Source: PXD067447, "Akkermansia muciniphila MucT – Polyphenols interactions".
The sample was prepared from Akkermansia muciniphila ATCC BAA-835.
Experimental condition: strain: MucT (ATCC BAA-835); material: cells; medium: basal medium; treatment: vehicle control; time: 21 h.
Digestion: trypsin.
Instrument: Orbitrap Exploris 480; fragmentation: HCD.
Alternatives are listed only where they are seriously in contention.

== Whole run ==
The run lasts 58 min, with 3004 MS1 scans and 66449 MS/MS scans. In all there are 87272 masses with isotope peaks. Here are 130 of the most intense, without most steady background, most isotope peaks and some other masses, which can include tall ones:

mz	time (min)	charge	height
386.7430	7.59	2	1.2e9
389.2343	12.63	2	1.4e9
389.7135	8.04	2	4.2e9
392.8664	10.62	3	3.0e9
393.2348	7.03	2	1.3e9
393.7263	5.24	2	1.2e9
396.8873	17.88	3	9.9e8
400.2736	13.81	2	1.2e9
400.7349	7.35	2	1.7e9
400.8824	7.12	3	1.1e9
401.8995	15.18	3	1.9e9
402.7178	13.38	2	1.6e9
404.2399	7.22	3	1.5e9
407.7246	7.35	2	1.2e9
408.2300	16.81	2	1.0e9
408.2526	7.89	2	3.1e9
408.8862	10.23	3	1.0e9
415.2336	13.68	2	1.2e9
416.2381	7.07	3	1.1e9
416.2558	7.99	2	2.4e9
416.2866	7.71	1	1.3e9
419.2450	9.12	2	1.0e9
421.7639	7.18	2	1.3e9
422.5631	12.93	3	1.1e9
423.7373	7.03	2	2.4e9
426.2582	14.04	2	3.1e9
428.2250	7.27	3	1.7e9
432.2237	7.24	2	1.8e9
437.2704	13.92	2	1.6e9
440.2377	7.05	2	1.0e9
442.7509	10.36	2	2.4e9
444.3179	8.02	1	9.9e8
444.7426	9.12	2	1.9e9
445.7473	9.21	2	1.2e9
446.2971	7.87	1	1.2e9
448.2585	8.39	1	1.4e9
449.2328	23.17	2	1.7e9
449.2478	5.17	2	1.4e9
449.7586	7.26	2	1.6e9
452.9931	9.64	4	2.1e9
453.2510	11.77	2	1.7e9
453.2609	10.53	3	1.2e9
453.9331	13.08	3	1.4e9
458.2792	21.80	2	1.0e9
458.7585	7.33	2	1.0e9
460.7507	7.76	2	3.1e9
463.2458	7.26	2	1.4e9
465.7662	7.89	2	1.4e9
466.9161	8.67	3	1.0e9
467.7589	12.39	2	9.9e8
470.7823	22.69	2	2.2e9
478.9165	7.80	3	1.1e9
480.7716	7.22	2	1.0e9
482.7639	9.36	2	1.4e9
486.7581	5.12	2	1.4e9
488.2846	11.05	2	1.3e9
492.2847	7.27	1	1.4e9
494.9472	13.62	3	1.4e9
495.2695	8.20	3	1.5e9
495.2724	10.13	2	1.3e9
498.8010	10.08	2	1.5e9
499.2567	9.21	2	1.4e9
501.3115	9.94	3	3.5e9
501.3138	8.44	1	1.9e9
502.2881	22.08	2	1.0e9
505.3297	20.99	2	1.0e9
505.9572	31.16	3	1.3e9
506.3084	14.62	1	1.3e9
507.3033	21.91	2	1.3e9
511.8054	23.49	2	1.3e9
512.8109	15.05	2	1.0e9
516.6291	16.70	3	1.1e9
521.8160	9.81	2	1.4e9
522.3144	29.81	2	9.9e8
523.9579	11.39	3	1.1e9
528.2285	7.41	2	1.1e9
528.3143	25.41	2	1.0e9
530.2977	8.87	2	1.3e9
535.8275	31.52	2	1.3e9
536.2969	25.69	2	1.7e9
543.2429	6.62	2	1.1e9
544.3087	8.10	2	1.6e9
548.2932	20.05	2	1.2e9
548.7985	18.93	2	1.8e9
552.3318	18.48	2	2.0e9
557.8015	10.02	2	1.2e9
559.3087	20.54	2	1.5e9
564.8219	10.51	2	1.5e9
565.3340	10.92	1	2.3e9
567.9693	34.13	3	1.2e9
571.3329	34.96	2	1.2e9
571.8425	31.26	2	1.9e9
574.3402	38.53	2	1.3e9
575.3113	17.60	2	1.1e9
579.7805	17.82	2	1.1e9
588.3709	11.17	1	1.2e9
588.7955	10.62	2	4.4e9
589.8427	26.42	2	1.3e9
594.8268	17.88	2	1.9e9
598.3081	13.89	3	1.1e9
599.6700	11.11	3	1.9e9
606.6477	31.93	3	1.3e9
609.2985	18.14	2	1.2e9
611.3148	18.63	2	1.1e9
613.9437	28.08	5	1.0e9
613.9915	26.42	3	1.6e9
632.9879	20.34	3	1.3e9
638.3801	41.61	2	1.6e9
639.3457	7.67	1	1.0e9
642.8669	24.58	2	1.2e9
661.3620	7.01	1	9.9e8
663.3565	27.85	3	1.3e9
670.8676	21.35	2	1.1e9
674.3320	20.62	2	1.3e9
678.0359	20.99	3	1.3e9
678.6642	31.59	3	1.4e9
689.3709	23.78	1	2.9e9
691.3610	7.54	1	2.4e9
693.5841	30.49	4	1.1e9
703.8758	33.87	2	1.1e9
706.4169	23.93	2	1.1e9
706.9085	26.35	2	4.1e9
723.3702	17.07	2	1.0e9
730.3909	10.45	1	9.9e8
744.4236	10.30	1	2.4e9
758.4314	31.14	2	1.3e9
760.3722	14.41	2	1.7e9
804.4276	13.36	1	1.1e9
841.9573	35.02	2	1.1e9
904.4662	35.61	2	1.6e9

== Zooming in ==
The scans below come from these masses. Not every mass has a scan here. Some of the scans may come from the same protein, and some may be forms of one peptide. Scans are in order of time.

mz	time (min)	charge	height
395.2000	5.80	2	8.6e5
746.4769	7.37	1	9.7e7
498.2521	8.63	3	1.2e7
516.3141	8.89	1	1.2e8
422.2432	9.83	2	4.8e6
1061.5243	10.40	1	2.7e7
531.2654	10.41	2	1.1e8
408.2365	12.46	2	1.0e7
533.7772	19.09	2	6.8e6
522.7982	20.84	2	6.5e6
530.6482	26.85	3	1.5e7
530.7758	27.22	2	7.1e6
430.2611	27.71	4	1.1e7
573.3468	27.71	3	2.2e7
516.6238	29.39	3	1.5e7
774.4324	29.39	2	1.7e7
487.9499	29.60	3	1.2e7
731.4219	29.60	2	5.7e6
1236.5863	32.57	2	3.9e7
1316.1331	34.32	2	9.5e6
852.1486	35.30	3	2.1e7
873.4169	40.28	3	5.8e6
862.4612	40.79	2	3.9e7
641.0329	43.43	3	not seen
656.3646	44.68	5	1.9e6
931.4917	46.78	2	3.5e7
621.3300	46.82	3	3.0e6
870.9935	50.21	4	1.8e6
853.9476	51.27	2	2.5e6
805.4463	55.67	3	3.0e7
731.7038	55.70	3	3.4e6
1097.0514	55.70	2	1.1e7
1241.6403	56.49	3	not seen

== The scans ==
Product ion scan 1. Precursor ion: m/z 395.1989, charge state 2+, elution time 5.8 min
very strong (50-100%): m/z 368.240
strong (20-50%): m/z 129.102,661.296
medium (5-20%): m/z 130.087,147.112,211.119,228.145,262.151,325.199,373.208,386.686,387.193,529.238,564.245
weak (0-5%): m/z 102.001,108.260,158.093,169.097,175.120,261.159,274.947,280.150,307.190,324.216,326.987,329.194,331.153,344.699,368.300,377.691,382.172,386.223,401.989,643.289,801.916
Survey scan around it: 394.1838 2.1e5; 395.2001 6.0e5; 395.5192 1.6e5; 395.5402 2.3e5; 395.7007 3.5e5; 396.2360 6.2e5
Peaks accounted for: nothing assigned
First choice: no reliable match

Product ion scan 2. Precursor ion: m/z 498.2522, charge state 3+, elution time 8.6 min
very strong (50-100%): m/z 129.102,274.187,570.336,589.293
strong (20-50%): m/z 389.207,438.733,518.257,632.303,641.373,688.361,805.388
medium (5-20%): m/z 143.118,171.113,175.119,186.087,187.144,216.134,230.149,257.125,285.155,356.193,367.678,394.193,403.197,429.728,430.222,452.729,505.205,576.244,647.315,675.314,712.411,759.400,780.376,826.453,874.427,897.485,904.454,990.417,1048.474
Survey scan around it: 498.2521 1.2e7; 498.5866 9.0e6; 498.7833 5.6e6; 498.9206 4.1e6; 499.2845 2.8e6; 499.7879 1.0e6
Peaks accounted for:
- y7+, 688.361
- b5+, 518.257
- y8+, 759.400
- y1+, 175.119
First choice: VVSMTDTAGNAAVTR, fairly confident
Source protein: RHS repeat-associated core domain-containing protein (CXT95_10870, A0AAX0WJ71)

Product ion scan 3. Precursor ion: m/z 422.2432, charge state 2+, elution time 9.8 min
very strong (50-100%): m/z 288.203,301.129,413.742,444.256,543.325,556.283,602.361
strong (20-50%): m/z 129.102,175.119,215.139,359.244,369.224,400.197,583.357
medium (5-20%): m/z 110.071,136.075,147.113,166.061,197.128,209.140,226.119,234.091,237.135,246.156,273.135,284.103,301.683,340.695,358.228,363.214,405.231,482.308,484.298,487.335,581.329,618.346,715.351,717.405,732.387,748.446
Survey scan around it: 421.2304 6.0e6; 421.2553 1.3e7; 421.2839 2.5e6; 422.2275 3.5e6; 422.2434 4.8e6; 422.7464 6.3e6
Peaks accounted for:
- y2+, 288.203
- b5+, 556.283
- y1+, 175.119
First choice: GNLRDIR, fairly confident
Source protein: ATP synthase gamma chain (atpG, B2UNX5)

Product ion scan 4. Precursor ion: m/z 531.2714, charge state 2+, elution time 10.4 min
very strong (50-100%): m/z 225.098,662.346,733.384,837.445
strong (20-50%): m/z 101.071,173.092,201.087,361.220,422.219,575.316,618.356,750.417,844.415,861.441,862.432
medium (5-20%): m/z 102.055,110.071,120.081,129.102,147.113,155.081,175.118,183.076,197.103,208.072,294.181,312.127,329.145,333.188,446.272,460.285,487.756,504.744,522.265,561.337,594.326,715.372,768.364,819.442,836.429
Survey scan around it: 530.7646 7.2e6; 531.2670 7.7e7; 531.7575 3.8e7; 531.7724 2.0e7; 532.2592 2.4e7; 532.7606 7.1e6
Peaks accounted for:
- y8-NH3+, 733.384
- b2+, 225.098
- y9+, 837.445
- AT internal, 173.092
- y8+, 750.417
- y10++, 487.756
- AT-H2O internal, 155.081
- prec-H2O++, 522.265
- y1-H2O+, 129.102
- y1+, 147.113
- a2+, 197.103
- b3+, 312.127
- immonium F, 120.081
- y6+, 594.326
- y9-H2O+, 819.442
- y2+, 294.181
- immonium H, 110.071
- b9+, 768.364
First choice: SHSGVGATAFK, confident
Source protein: Aspartokinase (Amuc_1965, B2UNR2)
Looks chimeric with: AEQASELASR [z=2] - y1+ 175.118, b2+ 201.087, b3+ 329.145, y3+ 333.188, y4+ 446.272, y5+ 575.316, y6+ 662.346, y8+ 861.441

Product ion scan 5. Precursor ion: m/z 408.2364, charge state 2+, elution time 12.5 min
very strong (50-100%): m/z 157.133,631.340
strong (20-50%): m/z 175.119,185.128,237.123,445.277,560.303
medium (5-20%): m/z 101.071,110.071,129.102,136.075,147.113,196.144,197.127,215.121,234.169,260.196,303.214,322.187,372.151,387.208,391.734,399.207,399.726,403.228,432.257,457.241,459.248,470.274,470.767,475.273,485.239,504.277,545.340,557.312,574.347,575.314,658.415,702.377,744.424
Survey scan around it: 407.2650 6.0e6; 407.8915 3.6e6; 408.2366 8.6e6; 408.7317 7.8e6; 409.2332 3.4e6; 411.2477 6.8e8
Peaks accounted for:
- a2+, 157.133
- y6+, 631.340
- b2+, 185.128
- y5+, 560.303
- y4+, 445.277
- ADAN internal, 372.151
- prec-NH3++, 399.726
- y1+, 147.113
- y1-H2O+, 129.102
- y2+, 260.196
- y7+, 744.424
First choice: ALADANIK, confident
Source protein: Aspartokinase (Amuc_1965, B2UNR2)

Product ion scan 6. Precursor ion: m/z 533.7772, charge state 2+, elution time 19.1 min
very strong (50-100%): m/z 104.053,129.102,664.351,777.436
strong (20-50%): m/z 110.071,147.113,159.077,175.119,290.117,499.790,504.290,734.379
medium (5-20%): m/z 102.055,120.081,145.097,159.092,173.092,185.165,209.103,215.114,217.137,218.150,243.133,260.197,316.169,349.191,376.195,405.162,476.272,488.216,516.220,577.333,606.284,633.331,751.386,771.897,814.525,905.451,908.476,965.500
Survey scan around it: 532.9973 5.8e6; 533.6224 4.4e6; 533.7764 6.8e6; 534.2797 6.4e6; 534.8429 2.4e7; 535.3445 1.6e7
Peaks accounted for:
- y6+, 664.351
- immonium M, 104.053
- y7+, 777.436
- y1-H2O+, 129.102
- b3+, 290.117
- y1+, 147.113
- b2+, 159.077
- y9+, 965.500
- immonium E, 102.055
- y8+, 908.476
- EI internal, 243.133
- y2+, 260.197
- y4+, 476.272
- STSE internal, 405.162
First choice: TGMISTSEIK, confident
Source protein: Aspartokinase (Amuc_1965, B2UNR2)

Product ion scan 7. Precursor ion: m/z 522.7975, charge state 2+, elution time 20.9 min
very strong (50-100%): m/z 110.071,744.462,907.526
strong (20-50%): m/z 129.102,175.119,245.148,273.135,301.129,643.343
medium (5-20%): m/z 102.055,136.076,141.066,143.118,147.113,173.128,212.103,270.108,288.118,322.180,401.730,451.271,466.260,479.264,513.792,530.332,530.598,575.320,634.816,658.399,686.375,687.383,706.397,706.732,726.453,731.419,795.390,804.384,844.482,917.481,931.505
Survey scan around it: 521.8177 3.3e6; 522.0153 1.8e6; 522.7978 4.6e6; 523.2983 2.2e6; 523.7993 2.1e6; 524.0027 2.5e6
Peaks accounted for:
- y6+, 744.462
- immonium H, 110.071
- y7+, 907.526
- a2+, 273.135
- b2+, 301.129
- y1+, 175.119
- prec-H2O++, 513.792
- immonium Y, 136.076
- y4+, 530.332
- immonium E, 102.055
- y6-H2O+, 726.453
First choice: HYTILIER, confident
Source protein: Restriction modification system DNA specificity domain (Amuc_1914, B2UNL1)

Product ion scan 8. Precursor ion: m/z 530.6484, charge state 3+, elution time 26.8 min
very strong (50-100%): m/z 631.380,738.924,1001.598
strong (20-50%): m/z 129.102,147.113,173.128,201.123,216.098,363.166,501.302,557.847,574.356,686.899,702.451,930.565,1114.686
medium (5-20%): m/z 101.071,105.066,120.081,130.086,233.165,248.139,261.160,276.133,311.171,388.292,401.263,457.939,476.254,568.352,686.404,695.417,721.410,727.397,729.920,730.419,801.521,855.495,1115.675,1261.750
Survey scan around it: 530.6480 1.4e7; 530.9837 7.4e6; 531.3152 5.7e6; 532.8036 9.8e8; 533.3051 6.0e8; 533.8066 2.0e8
Peaks accounted for:
- y13++, 738.924
- y9+, 1001.598
- y11++, 631.380
- y1-H2O+, 129.102
- SQ internal, 216.098
- y12-NH3++, 686.899
- SQF internal, 363.166
- a2+, 173.128
- y9++, 501.302
- y10+, 1114.686
- y5+, 574.356
- y8+, 930.565
- y1+, 147.113
- y6+, 702.451
- y10++, 557.847
- b2+, 201.123
- immonium Q, 101.071
- y12-H2O++, 686.404
- y7+, 801.521
- y11+, 1261.750
- FI-CO internal, 233.165
- immonium F, 120.081
- y1-NH3+, 130.086
- y13-NH3++, 730.419
- QF-CO internal, 248.139
- y13-H2O++, 729.920
- y3+, 388.292
- QF internal, 276.133
- y7++, 401.263
- b3-H2O+, 311.171
- b4+, 476.254
- FI internal, 261.160
First choice: ISQFIAEVKGELKK, confident
Source protein: Preprotein translocase, SecE subunit (Amuc_1047, B2UQY8)

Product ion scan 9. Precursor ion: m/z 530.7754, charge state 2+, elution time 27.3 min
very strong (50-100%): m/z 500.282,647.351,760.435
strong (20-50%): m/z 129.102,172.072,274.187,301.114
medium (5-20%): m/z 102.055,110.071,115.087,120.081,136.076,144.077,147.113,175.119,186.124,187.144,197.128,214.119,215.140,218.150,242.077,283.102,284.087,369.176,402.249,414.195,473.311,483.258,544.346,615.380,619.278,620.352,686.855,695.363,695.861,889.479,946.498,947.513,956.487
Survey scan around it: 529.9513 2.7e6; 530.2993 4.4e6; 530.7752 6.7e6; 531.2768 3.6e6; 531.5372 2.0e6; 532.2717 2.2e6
Peaks accounted for:
- y4+, 500.282
- y6+, 760.435
- y5+, 647.351
- b3+, 301.114
- b2+, 172.072
- y2+, 274.187
- immonium F, 120.081
- y1+, 175.119
- y7+, 889.479
- immonium E, 102.055
- y8+, 946.498
- b3-NH3+, 284.087
- y4-NH3+, 483.258
- b4+, 414.195
- a2+, 144.077
- b3-H2O+, 283.102
First choice: NGELFPEVR, confident
Source protein: Restriction modification system DNA specificity domain (Amuc_1914, B2UNL1)

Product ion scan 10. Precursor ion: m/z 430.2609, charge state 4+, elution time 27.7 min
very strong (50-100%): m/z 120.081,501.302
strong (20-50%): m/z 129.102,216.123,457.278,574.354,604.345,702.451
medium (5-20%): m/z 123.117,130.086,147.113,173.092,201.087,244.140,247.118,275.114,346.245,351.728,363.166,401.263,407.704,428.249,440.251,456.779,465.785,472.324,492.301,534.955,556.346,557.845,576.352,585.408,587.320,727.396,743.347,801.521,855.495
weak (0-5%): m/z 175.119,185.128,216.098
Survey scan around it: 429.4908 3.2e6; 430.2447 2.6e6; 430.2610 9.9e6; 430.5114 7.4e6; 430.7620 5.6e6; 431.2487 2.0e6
Compared with scan 8, the neutral mass is about 128.09 Da heavier. Recurring here: that scan's y1+, y5+, y6+, y7+, y7++, y9++ and y10++. Shifted by that mass: scan 8's b4+ to 604.345 (b5+ here).
Peaks accounted for:
- y9++, 501.302
- immonium F, 120.081
- y1-H2O+, 129.102
- b5+, 604.345
- b4+, 457.278
- y5+, 574.354
- y6+, 702.451
- y10++, 557.845
- AE internal, 201.087
- b5-NH3+, 587.320
- y8-H2O++, 456.779
- y1+, 147.113
- y7+, 801.521
- y7++, 401.263
- a5+, 576.352
- b4-NH3+, 440.251
- y1-NH3+, 130.086
- AE-CO internal, 173.092
- y8++, 465.785
- y9-H2O++, 492.301
- SQF internal, 363.166
- y6++, 351.728
- y5-H2O+, 556.346
- AEVK internal, 428.249
- SQ internal, 216.098
- IA internal, 185.128
First choice: KISQFIAEVKGELKK, confident
Source protein: Preprotein translocase, SecE subunit (Amuc_1047, B2UQY8)

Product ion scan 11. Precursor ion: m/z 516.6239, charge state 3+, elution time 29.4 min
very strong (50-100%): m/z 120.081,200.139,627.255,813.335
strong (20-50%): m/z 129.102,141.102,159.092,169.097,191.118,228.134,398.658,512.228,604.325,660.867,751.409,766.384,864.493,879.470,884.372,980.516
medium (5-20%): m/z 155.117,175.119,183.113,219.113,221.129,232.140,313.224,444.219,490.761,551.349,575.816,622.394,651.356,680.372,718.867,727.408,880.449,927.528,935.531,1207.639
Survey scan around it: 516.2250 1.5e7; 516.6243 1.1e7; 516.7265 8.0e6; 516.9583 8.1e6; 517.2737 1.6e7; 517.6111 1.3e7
Peaks accounted for:
- a2+, 200.139
- y11++, 604.325
- b2+, 228.134
- y6+, 766.384
- y8+, 980.516
- y12++, 660.867
- y7+, 879.470
- y5+, 651.356
- y8++, 490.761
- y1+, 175.119
- y10++, 575.816
- y11+, 1207.639
- a3+, 313.224
First choice: NIIGGLTLDYNKAR, confident
Source protein: ATP synthase gamma chain (atpG, B2UNX5)

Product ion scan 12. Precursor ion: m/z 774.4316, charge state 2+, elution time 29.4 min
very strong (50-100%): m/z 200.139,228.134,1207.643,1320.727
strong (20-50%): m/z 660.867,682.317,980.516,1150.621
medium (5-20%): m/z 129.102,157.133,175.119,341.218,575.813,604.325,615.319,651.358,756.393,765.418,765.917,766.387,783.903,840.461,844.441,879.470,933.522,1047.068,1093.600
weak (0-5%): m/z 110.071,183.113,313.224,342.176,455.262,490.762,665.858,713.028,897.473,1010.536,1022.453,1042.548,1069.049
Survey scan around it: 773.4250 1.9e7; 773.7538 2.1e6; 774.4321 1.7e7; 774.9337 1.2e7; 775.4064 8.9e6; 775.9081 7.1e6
The same neutral mass as scan 11, in a different charge state and at about the same time. The peaks in common include that scan's y6+, y7+, y8+, y8++, y10++, y11+, y11++ and y12++.
Peaks accounted for:
- y11+, 1207.643
- a2+, 200.139
- b2+, 228.134
- y12+, 1320.727
- y12++, 660.867
- y8+, 980.516
- y10+, 1150.621
- y5+, 651.358
- y11++, 604.325
- y7+, 879.470
- y6+, 766.387
- b3+, 341.218
- y9+, 1093.600
- y1+, 175.119
- y10++, 575.813
- prec-NH3++, 765.917
- prec-H2O++, 765.418
- b10-H2O+, 1042.548
- b5+, 455.262
- y8++, 490.762
- a3+, 313.224
First choice: NIIGGLTLDYNKAR, confident
Source protein: ATP synthase gamma chain (atpG, B2UNX5)

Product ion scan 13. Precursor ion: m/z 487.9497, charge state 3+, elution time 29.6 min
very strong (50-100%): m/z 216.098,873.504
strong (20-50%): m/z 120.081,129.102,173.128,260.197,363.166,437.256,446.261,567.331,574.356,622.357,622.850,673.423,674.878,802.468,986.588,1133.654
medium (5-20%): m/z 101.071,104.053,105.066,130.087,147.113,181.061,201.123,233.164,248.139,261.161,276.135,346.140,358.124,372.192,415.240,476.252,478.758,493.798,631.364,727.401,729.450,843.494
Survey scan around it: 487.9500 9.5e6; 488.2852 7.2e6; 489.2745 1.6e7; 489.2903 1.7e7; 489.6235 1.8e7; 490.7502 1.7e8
Relative to scan 8, the neutral mass is about 128.10 Da lighter. The peaks in common include that scan's b2+, b4+ and y1+. Shifted by that mass: scan 8's y3+ to 260.197 (y2+ here), y5+ to 446.261 (y4+ here), y6+ to 574.356 (y5+ here), y7+ to 673.423 (y6+ here), y8+ to 802.468 (y7+ here).
Peaks accounted for:
- y8+, 873.504
- SQ internal, 216.098
- y9+, 986.588
- y12++, 674.878
- y10+, 1133.654
- y11-NH3++, 622.850
- SQF internal, 363.166
- y10++, 567.331
- y7+, 802.468
- y11-H2O++, 622.357
- a2+, 173.128
- y4+, 446.261
- y5+, 574.356
- y6+, 673.423
- y8++, 437.256
- y1-H2O+, 129.102
- y2+, 260.197
- immonium F, 120.081
- FI-CO internal, 233.164
- y1+, 147.113
- b2+, 201.123
- y9++, 493.798
- immonium Q, 101.071
- QF-CO internal, 248.139
- FI internal, 261.161
- b4+, 476.252
- y1-NH3+, 130.087
- QF internal, 276.135
- y11++, 631.364
First choice: ISQFIAEVKGELK, confident
Source protein: Preprotein translocase, SecE subunit (Amuc_1047, B2UQY8)

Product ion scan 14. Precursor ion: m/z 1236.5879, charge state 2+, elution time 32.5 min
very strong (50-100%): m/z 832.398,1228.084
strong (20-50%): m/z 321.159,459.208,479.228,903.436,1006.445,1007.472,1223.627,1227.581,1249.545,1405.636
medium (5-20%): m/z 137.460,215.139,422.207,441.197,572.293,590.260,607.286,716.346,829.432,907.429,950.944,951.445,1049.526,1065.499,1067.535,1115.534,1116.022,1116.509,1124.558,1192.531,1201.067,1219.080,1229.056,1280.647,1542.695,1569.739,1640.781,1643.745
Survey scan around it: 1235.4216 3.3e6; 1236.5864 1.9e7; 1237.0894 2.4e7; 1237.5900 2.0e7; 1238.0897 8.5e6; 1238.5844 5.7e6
Peaks accounted for: nothing assigned
First choice: no confident match

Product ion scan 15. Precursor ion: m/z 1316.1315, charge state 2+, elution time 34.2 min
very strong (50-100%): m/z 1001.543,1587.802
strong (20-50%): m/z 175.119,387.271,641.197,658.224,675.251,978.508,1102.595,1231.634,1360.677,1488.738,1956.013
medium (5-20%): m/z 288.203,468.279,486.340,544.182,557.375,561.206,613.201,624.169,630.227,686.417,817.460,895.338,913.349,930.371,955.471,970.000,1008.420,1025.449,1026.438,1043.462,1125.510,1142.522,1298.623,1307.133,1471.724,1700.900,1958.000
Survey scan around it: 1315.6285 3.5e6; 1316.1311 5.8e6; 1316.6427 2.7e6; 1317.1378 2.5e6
Peaks accounted for:
- y9+, 1001.543
- y14+, 1587.802
- y13+, 1488.738
- y18++, 978.508
- b6-NH3+, 658.224
- y12+, 1360.677
- b6+, 675.251
- y10+, 1102.595
- y18+, 1956.013
- y11+, 1231.634
- y3+, 387.271
- y1+, 175.119
- y2+, 288.203
- y5+, 557.375
- b5+, 561.206
- b10-NH3+, 1026.438
- y15+, 1700.900
- b10-H2O+, 1025.449
- y7+, 817.460
- b9-NH3+, 913.349
- y6+, 686.417
- b10+, 1043.462
- b11+, 1142.522
- y18-NH3++, 970.000
- y4+, 486.340
- b5-NH3+, 544.182
- b9+, 930.371
- PGTIV internal, 468.279
First choice: NSMNNNPGTIVQEETPSMEAVVIR at M+1, confident
Source protein: Aspartokinase (Amuc_1965, B2UNR2)

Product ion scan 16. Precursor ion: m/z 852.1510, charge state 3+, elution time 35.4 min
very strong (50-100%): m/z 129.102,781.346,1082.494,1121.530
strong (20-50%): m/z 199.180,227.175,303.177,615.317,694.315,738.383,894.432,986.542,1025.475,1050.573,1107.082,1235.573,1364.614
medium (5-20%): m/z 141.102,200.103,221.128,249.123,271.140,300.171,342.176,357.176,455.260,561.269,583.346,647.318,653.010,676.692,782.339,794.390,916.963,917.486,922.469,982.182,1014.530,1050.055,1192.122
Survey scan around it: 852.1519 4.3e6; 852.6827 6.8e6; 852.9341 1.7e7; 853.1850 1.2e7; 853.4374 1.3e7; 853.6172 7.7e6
Peaks accounted for:
- y1-H2O+, 129.102
- y20++, 986.542
- y21++, 1050.573
- b4+, 342.176
- y9+, 917.486
- b3+, 271.140
- b2+, 200.103
- b6+, 583.346
- b5+, 455.260
First choice: AQAALKPVMAALGSTVKVETEAGLAK, tentative
Source protein: Aspartokinase (Amuc_1965, B2UNR2), if the peptide is right
Looks chimeric with: LWGEKPAIENPKDHVELAANLGMISFEDGAR [z=4] - b2+ 300.171, y3+ 303.177, y6+ 694.315, y7+ 781.346, y8+ 894.432, y9+ 1025.475, y10+ 1082.494

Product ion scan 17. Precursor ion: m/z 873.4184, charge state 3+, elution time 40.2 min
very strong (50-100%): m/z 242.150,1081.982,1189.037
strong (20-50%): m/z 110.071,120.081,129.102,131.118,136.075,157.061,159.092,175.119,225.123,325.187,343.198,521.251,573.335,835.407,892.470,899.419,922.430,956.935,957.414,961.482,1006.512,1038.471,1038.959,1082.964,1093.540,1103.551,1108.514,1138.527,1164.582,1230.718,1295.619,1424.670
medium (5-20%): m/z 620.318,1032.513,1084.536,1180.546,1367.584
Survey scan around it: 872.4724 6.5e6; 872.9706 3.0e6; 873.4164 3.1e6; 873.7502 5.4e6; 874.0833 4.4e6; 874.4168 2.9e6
Peaks accounted for:
- y21++, 1189.037
- y19++, 1081.982
- b2+, 242.150
- b3+, 343.198
- y10+, 1093.540
- y11+, 1164.582
- y18++, 1038.471
- y17++, 956.935
- y12+, 1295.619
- y1+, 175.119
- y20++, 1138.527
- b2-NH3+, 225.123
- b3-H2O+, 325.187
- y13+, 1424.670
- immonium Y, 136.075
- y4+, 521.251
- y16++, 899.419
- y8+, 892.470
- y9+, 1006.512
- y21-NH3++, 1180.546
- y5+, 620.318
First choice: IQTLSYDEMLEMASNGSKVMQSR, confident
Source protein: Aspartokinase (Amuc_1965, B2UNR2)

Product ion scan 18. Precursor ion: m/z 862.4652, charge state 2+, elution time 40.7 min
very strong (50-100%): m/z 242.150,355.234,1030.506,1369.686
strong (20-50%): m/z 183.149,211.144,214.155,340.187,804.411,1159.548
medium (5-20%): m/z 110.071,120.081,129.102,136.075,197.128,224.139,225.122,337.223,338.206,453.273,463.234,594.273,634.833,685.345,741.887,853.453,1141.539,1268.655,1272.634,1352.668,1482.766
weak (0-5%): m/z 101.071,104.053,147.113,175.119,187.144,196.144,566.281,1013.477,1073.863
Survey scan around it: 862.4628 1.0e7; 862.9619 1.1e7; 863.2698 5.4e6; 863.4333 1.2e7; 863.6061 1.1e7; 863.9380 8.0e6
Peaks accounted for:
- y12+, 1369.686
- y9+, 1030.506
- b3+, 355.234
- b2+, 242.150
- y7+, 804.411
- a2+, 214.155
- PIE internal, 340.187
- LP-CO internal, 183.149
- y10+, 1159.548
- LP internal, 211.144
- y12++, 685.345
- y1-H2O+, 129.102
- b3-H2O+, 337.223
- b2-H2O+, 224.139
- prec-H2O++, 853.453
- b3-NH3+, 338.206
- y13++, 741.887
- y10-H2O+, 1141.539
- y13+, 1482.766
- y11+, 1272.634
- y4+, 463.234
- y5+, 594.273
- LPIE internal, 453.273
- b2-NH3+, 225.122
- y12-NH3+, 1352.668
- PIEPE internal, 566.281
- y9-NH3+, 1013.477
- immonium M, 104.053
- y1+, 147.113
- a1+, 101.071
First choice: QLLPIEPEPLMNMAK, fairly confident
Source protein: ATP synthase gamma chain (atpG, B2UNX5)

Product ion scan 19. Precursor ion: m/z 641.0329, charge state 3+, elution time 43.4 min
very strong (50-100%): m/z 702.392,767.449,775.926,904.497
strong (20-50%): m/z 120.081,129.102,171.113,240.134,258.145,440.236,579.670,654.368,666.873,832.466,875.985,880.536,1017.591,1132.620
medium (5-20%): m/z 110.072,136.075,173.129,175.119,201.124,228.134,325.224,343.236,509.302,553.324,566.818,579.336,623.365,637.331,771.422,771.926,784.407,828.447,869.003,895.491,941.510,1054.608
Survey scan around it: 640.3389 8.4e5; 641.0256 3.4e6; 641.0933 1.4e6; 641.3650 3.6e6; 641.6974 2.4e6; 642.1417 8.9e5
Peaks accounted for:
- y13++, 775.926
- y16++, 904.497
- y12++, 702.392
- y6+, 767.449
- y5+, 654.368
- y11++, 666.873
- b3+, 258.145
- y15++, 875.985
- b2+, 171.113
- y7+, 880.536
- b3-H2O+, 240.134
- y8+, 1017.591
- immonium F, 120.081
- y14++, 832.466
- y9+, 1132.620
- y3+, 440.236
- y8++, 509.302
- SL-CO internal, 173.129
- y16-H2O++, 895.491
- y1+, 175.119
- y4+, 553.324
- immonium H, 110.072
- SL internal, 201.124
- y9++, 566.818
First choice: IGSLFASLDHLITLHQR, fairly confident
Source protein: Restriction modification system DNA specificity domain (Amuc_1914, B2UNL1)

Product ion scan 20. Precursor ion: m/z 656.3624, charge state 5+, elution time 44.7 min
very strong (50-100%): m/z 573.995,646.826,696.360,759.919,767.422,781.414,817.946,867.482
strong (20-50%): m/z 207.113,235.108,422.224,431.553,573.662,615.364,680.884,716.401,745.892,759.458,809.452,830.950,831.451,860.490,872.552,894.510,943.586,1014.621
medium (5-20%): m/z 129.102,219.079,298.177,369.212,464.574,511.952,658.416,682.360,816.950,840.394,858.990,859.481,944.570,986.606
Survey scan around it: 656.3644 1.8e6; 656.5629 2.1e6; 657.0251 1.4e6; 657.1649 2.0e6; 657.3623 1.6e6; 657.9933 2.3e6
Peaks accounted for:
- b12++, 696.360
- y15++, 759.919
- b14++, 781.414
- b11++, 646.826
- y16++, 809.452
- b13++, 745.892
- b15++ iso1, 831.451
- b15++, 830.950
- y13++, 680.884
- y18++, 894.510
- b11+++, 431.553
- y12++, 615.364
- y14++, 716.401
- y17++, 858.990
- b12+++, 464.574
- y9+, 986.606
- MS internal, 219.079
First choice: RIHETAREGNQVVAVVSAMSGVTDKLIGLAR, fairly confident
Source protein: Aspartokinase (Amuc_1965, B2UNR2)

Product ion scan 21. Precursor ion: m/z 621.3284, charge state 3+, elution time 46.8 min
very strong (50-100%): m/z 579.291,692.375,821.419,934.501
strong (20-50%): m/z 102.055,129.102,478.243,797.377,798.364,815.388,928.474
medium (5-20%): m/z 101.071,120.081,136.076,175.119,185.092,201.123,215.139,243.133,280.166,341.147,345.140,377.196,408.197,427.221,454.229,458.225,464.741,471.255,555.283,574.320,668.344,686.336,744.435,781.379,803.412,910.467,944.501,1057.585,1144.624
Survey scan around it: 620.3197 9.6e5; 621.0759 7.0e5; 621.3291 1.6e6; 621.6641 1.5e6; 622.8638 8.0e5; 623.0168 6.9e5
Peaks accounted for:
- y7+, 821.419
- y5+, 579.291
- y6+, 692.375
- y8+, 934.501
- b7+, 815.388
- y4+, 478.243
- b7-NH3+, 798.364
- immonium E, 102.055
- b8+, 928.474
- b7-H2O+, 797.377
- EL internal, 243.133
- y3+, 377.196
- y1+, 175.119
- b8-H2O+, 910.467
- IT internal, 215.139
- b4+, 471.255
- y7-H2O+, 803.412
- b4-NH3+, 454.229
- ITNE internal, 458.225
- a1+, 101.071
- TNE internal, 345.140
- b3-NH3+, 341.147
First choice: QTQITNELLEITTAMR, confident
Source protein: ATP synthase gamma chain (atpG, B2UNX5)

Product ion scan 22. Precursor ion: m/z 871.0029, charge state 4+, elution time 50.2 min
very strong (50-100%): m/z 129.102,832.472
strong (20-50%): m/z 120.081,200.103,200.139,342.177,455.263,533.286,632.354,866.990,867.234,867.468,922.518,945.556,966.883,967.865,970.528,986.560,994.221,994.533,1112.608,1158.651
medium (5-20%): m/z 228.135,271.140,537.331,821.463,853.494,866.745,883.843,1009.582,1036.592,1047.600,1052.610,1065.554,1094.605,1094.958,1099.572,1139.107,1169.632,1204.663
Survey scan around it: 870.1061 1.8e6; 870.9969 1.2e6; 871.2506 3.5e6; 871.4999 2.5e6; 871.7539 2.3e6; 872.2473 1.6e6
Peaks accounted for:
- y8+, 832.472
- y9+, 945.556
- y29+++, 966.883
- prec-NH3++++ iso2, 867.234
- y23++, 1158.651
- b4+, 342.177
- b2+, 200.103
- y5+, 533.286
- b5+, 455.263
- y18++, 922.518
- y6+, 632.354
- prec-NH3++++ iso1, 866.990
- AK internal, 200.139
- b23++, 1112.608
- y19++, 986.560
- b27+++, 883.843
- y30+++, 1009.582
- b25++, 1204.663
- b3+, 271.140
- GIG internal, 228.135
- prec-NH3++++, 866.745
- y10++, 537.331
First choice: AQAALKPVMAALGSTVKVETEAGLAKLSLVGIGMR, fairly confident
Source protein: Aspartokinase (Amuc_1965, B2UNR2)

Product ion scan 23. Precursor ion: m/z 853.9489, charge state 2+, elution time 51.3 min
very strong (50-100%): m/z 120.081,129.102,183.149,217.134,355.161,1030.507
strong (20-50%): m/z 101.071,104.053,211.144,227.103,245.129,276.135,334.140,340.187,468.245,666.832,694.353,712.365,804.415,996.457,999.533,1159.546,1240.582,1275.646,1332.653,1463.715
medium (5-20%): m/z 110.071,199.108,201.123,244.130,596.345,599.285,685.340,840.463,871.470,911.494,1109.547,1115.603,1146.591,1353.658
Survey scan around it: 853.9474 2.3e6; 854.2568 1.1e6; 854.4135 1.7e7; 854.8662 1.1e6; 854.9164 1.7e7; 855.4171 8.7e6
Relative to scan 18, the neutral mass is about 17.03 Da lighter. The peaks in common include scan 18's y7+, y9+, y10+ and y12++.
Peaks accounted for:
- y9+, 1030.507
- y1-H2O+, 129.102
- y7+, 804.415
- y10+, 1159.546
- immonium M, 104.053
- immonium Q, 101.071
- y2-NH3+, 201.123
- y12++, 685.340
First choice: [-17.0265]-QLLPIEPEPLMNMAK, fairly confident
Source protein: ATP synthase gamma chain (atpG, B2UNX5)

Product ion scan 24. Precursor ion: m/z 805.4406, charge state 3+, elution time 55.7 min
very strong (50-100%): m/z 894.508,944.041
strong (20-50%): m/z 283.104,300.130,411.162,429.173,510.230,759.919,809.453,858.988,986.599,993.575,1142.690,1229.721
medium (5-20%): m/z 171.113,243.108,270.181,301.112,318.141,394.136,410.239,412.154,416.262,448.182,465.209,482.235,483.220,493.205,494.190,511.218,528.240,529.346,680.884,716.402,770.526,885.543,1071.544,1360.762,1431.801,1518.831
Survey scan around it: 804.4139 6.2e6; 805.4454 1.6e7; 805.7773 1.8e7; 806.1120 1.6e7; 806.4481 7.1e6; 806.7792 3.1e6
Compared with scan 20, the neutral mass is about 863.48 Da lighter. Recurring here: that scan's y9+, y13++, y14++, y15++, y16++, y17++ and y18++.
Peaks accounted for:
- y19++, 944.041
- y18++, 894.508
- y16++, 809.453
- b4-H2O+, 411.162
- y15++, 759.919
- y17++, 858.988
- y12+, 1229.721
- y20++, 993.575
- b5-H2O+, 510.230
- y11+, 1142.690
- b3-H2O+, 283.104
- y9+, 986.599
- b4+, 429.173
- GNQ internal, 300.130
- b5+, 528.240
- y13+, 1360.762
- VVA internal, 270.181
- y15+, 1518.831
- b5-NH3+, 511.218
- y4+, 416.262
- y14++, 716.402
- y7+, 770.526
- NQ internal, 243.108
- b3+, 301.112
- y14+, 1431.801
- y13++, 680.884
- y8+, 885.543
- y5+, 529.346
- VA internal, 171.113
First choice: EGNQVVAVVSAMSGVTDKLIGLAR, confident
Source protein: Aspartokinase (Amuc_1965, B2UNR2)

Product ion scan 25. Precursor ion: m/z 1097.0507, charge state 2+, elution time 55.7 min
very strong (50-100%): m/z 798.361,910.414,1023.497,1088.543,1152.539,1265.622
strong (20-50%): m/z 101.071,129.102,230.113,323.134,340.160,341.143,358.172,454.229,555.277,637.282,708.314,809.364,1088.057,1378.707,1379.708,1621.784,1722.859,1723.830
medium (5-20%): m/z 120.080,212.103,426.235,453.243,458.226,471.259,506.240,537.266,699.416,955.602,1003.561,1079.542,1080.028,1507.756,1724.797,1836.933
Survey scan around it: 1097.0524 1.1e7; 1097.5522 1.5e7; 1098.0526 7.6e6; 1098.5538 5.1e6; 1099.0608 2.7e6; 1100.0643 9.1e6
Compared with scan 21, this peptide measures about 331.12 Da heavier. Recurring here: scan 21's b4+. Moved by the same mass: scan 21's y1+ to 506.240 (y4+ here), y3+ to 708.314 (y6+ here), y4+ to 809.364 (y7+ here), y5+ to 910.414 (y8+ here), y6+ to 1023.497 (y9+ here).
Peaks accounted for:
- y8+, 910.414
- prec-NH3++, 1088.543
- y10+, 1152.539
- y11+, 1265.622
- y9+, 1023.497
- b7-NH3+, 798.361
- b3+, 358.172
- y12+ iso1, 1379.708
- y12+, 1378.707
- y15+, 1722.859
- y7+, 809.364
- b3-NH3+, 341.143
- a1+, 101.071
- y14+, 1621.784
- b4-NH3+, 454.229
- b3-H2O+, 340.160
- b5-NH3+, 555.277
- y5+, 637.282
- y6+, 708.314
- b2+, 230.113
- y13+, 1507.756
- b4+, 471.259
- b4-H2O+, 453.243
- y4+, 506.240
- b2-H2O+, 212.103
- ITNE internal, 458.226
First choice: QTQITNELLEITTAMRAME, confident
Source protein: ATP synthase gamma chain (atpG, B2UNX5)

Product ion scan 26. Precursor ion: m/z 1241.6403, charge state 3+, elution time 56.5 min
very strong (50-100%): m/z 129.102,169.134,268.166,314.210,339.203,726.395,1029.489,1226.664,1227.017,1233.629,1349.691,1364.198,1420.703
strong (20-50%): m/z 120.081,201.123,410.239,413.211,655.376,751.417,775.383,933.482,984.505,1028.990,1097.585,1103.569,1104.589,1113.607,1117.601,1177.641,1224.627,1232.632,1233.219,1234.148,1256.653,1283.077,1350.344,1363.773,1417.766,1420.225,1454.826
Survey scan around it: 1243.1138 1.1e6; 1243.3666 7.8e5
Peaks accounted for: nothing assigned
First choice: not identified

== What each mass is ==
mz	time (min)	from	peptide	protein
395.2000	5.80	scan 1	unlabelled	-
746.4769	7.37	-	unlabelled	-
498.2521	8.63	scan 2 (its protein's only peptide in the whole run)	VVSMTDTAGNAAVTR	RHS repeat-associated core domain-containing protein (A0AAX0WJ71) (rests on one peptide)
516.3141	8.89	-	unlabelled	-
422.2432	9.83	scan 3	GNLRDIR	atpG
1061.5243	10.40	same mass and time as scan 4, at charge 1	SHSGVGATAFK	Aspartokinase (B2UNR2)
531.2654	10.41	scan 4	SHSGVGATAFK	Aspartokinase (B2UNR2)
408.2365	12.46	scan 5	ALADANIK	Aspartokinase (B2UNR2)
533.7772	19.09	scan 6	TGMISTSEIK	Aspartokinase (B2UNR2)
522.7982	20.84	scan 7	HYTILIER	Restriction modification system DNA specificity domain (B2UNL1)
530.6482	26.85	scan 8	ISQFIAEVKGELKK	Preprotein translocase, SecE subunit (B2UQY8)
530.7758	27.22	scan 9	NGELFPEVR	Restriction modification system DNA specificity domain (B2UNL1)
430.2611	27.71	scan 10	KISQFIAEVKGELKK	Preprotein translocase, SecE subunit (B2UQY8)
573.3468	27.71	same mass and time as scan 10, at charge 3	KISQFIAEVKGELKK	Preprotein translocase, SecE subunit (B2UQY8)
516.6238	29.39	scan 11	NIIGGLTLDYNKAR	atpG
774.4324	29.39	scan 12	NIIGGLTLDYNKAR	atpG
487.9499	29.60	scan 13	ISQFIAEVKGELK	Preprotein translocase, SecE subunit (B2UQY8)
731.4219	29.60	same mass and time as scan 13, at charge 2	ISQFIAEVKGELK	Preprotein translocase, SecE subunit (B2UQY8)
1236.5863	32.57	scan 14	unlabelled	-
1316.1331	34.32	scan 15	NSMNNNPGTIVQEETPSMEAVVIR at M+1	Aspartokinase (B2UNR2)
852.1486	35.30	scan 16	AQAALKPVMAALGSTVKVETEAGLAK (uncertain)	Aspartokinase (B2UNR2), if the peptide is right
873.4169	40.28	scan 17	IQTLSYDEMLEMASNGSKVMQSR	Aspartokinase (B2UNR2)
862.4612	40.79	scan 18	QLLPIEPEPLMNMAK	atpG
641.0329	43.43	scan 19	IGSLFASLDHLITLHQR	Restriction modification system DNA specificity domain (B2UNL1)
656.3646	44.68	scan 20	RIHETAREGNQVVAVVSAMSGVTDKLIGLAR	Aspartokinase (B2UNR2)
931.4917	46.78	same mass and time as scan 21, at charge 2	QTQITNELLEITTAMR	atpG
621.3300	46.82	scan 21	QTQITNELLEITTAMR	atpG
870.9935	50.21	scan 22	AQAALKPVMAALGSTVKVETEAGLAKLSLVGIGMR	Aspartokinase (B2UNR2)
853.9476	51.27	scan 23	[-17.0265]-QLLPIEPEPLMNMAK	atpG
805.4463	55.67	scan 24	EGNQVVAVVSAMSGVTDKLIGLAR	Aspartokinase (B2UNR2)
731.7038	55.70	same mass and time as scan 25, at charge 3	QTQITNELLEITTAMRAME	atpG
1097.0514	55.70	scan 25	QTQITNELLEITTAMRAME	atpG
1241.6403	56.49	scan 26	unlabelled	-

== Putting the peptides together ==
- Scans 3, 11, 12, 18, 21, 23 and 25: 5 peptides of ATP synthase gamma chain (atpG, B2UNX5). These scans cover residues 2-8, 179-193 and 258-290 of its 290 residues.
- Scans 4, 5, 6, 15, 17, 20, 22 and 24: 8 peptides of Aspartokinase (Amuc_1965, B2UNR2). These scans cover residues 25-55, 192-214, 230-253 and 317-380 of its 405 residues. Scan 16 may belong here too.
- Scans 7, 9 and 19: 3 peptides of Restriction modification system DNA specificity domain (Amuc_1914, B2UNL1). These scans cover residues 174-190, 210-218 and 332-339 of its 386 residues.
- Scans 8, 10 and 13: 3 peptides of Preprotein translocase, SecE subunit (Amuc_1047, B2UQY8). These scans cover residues 4-18 of its 75 residues.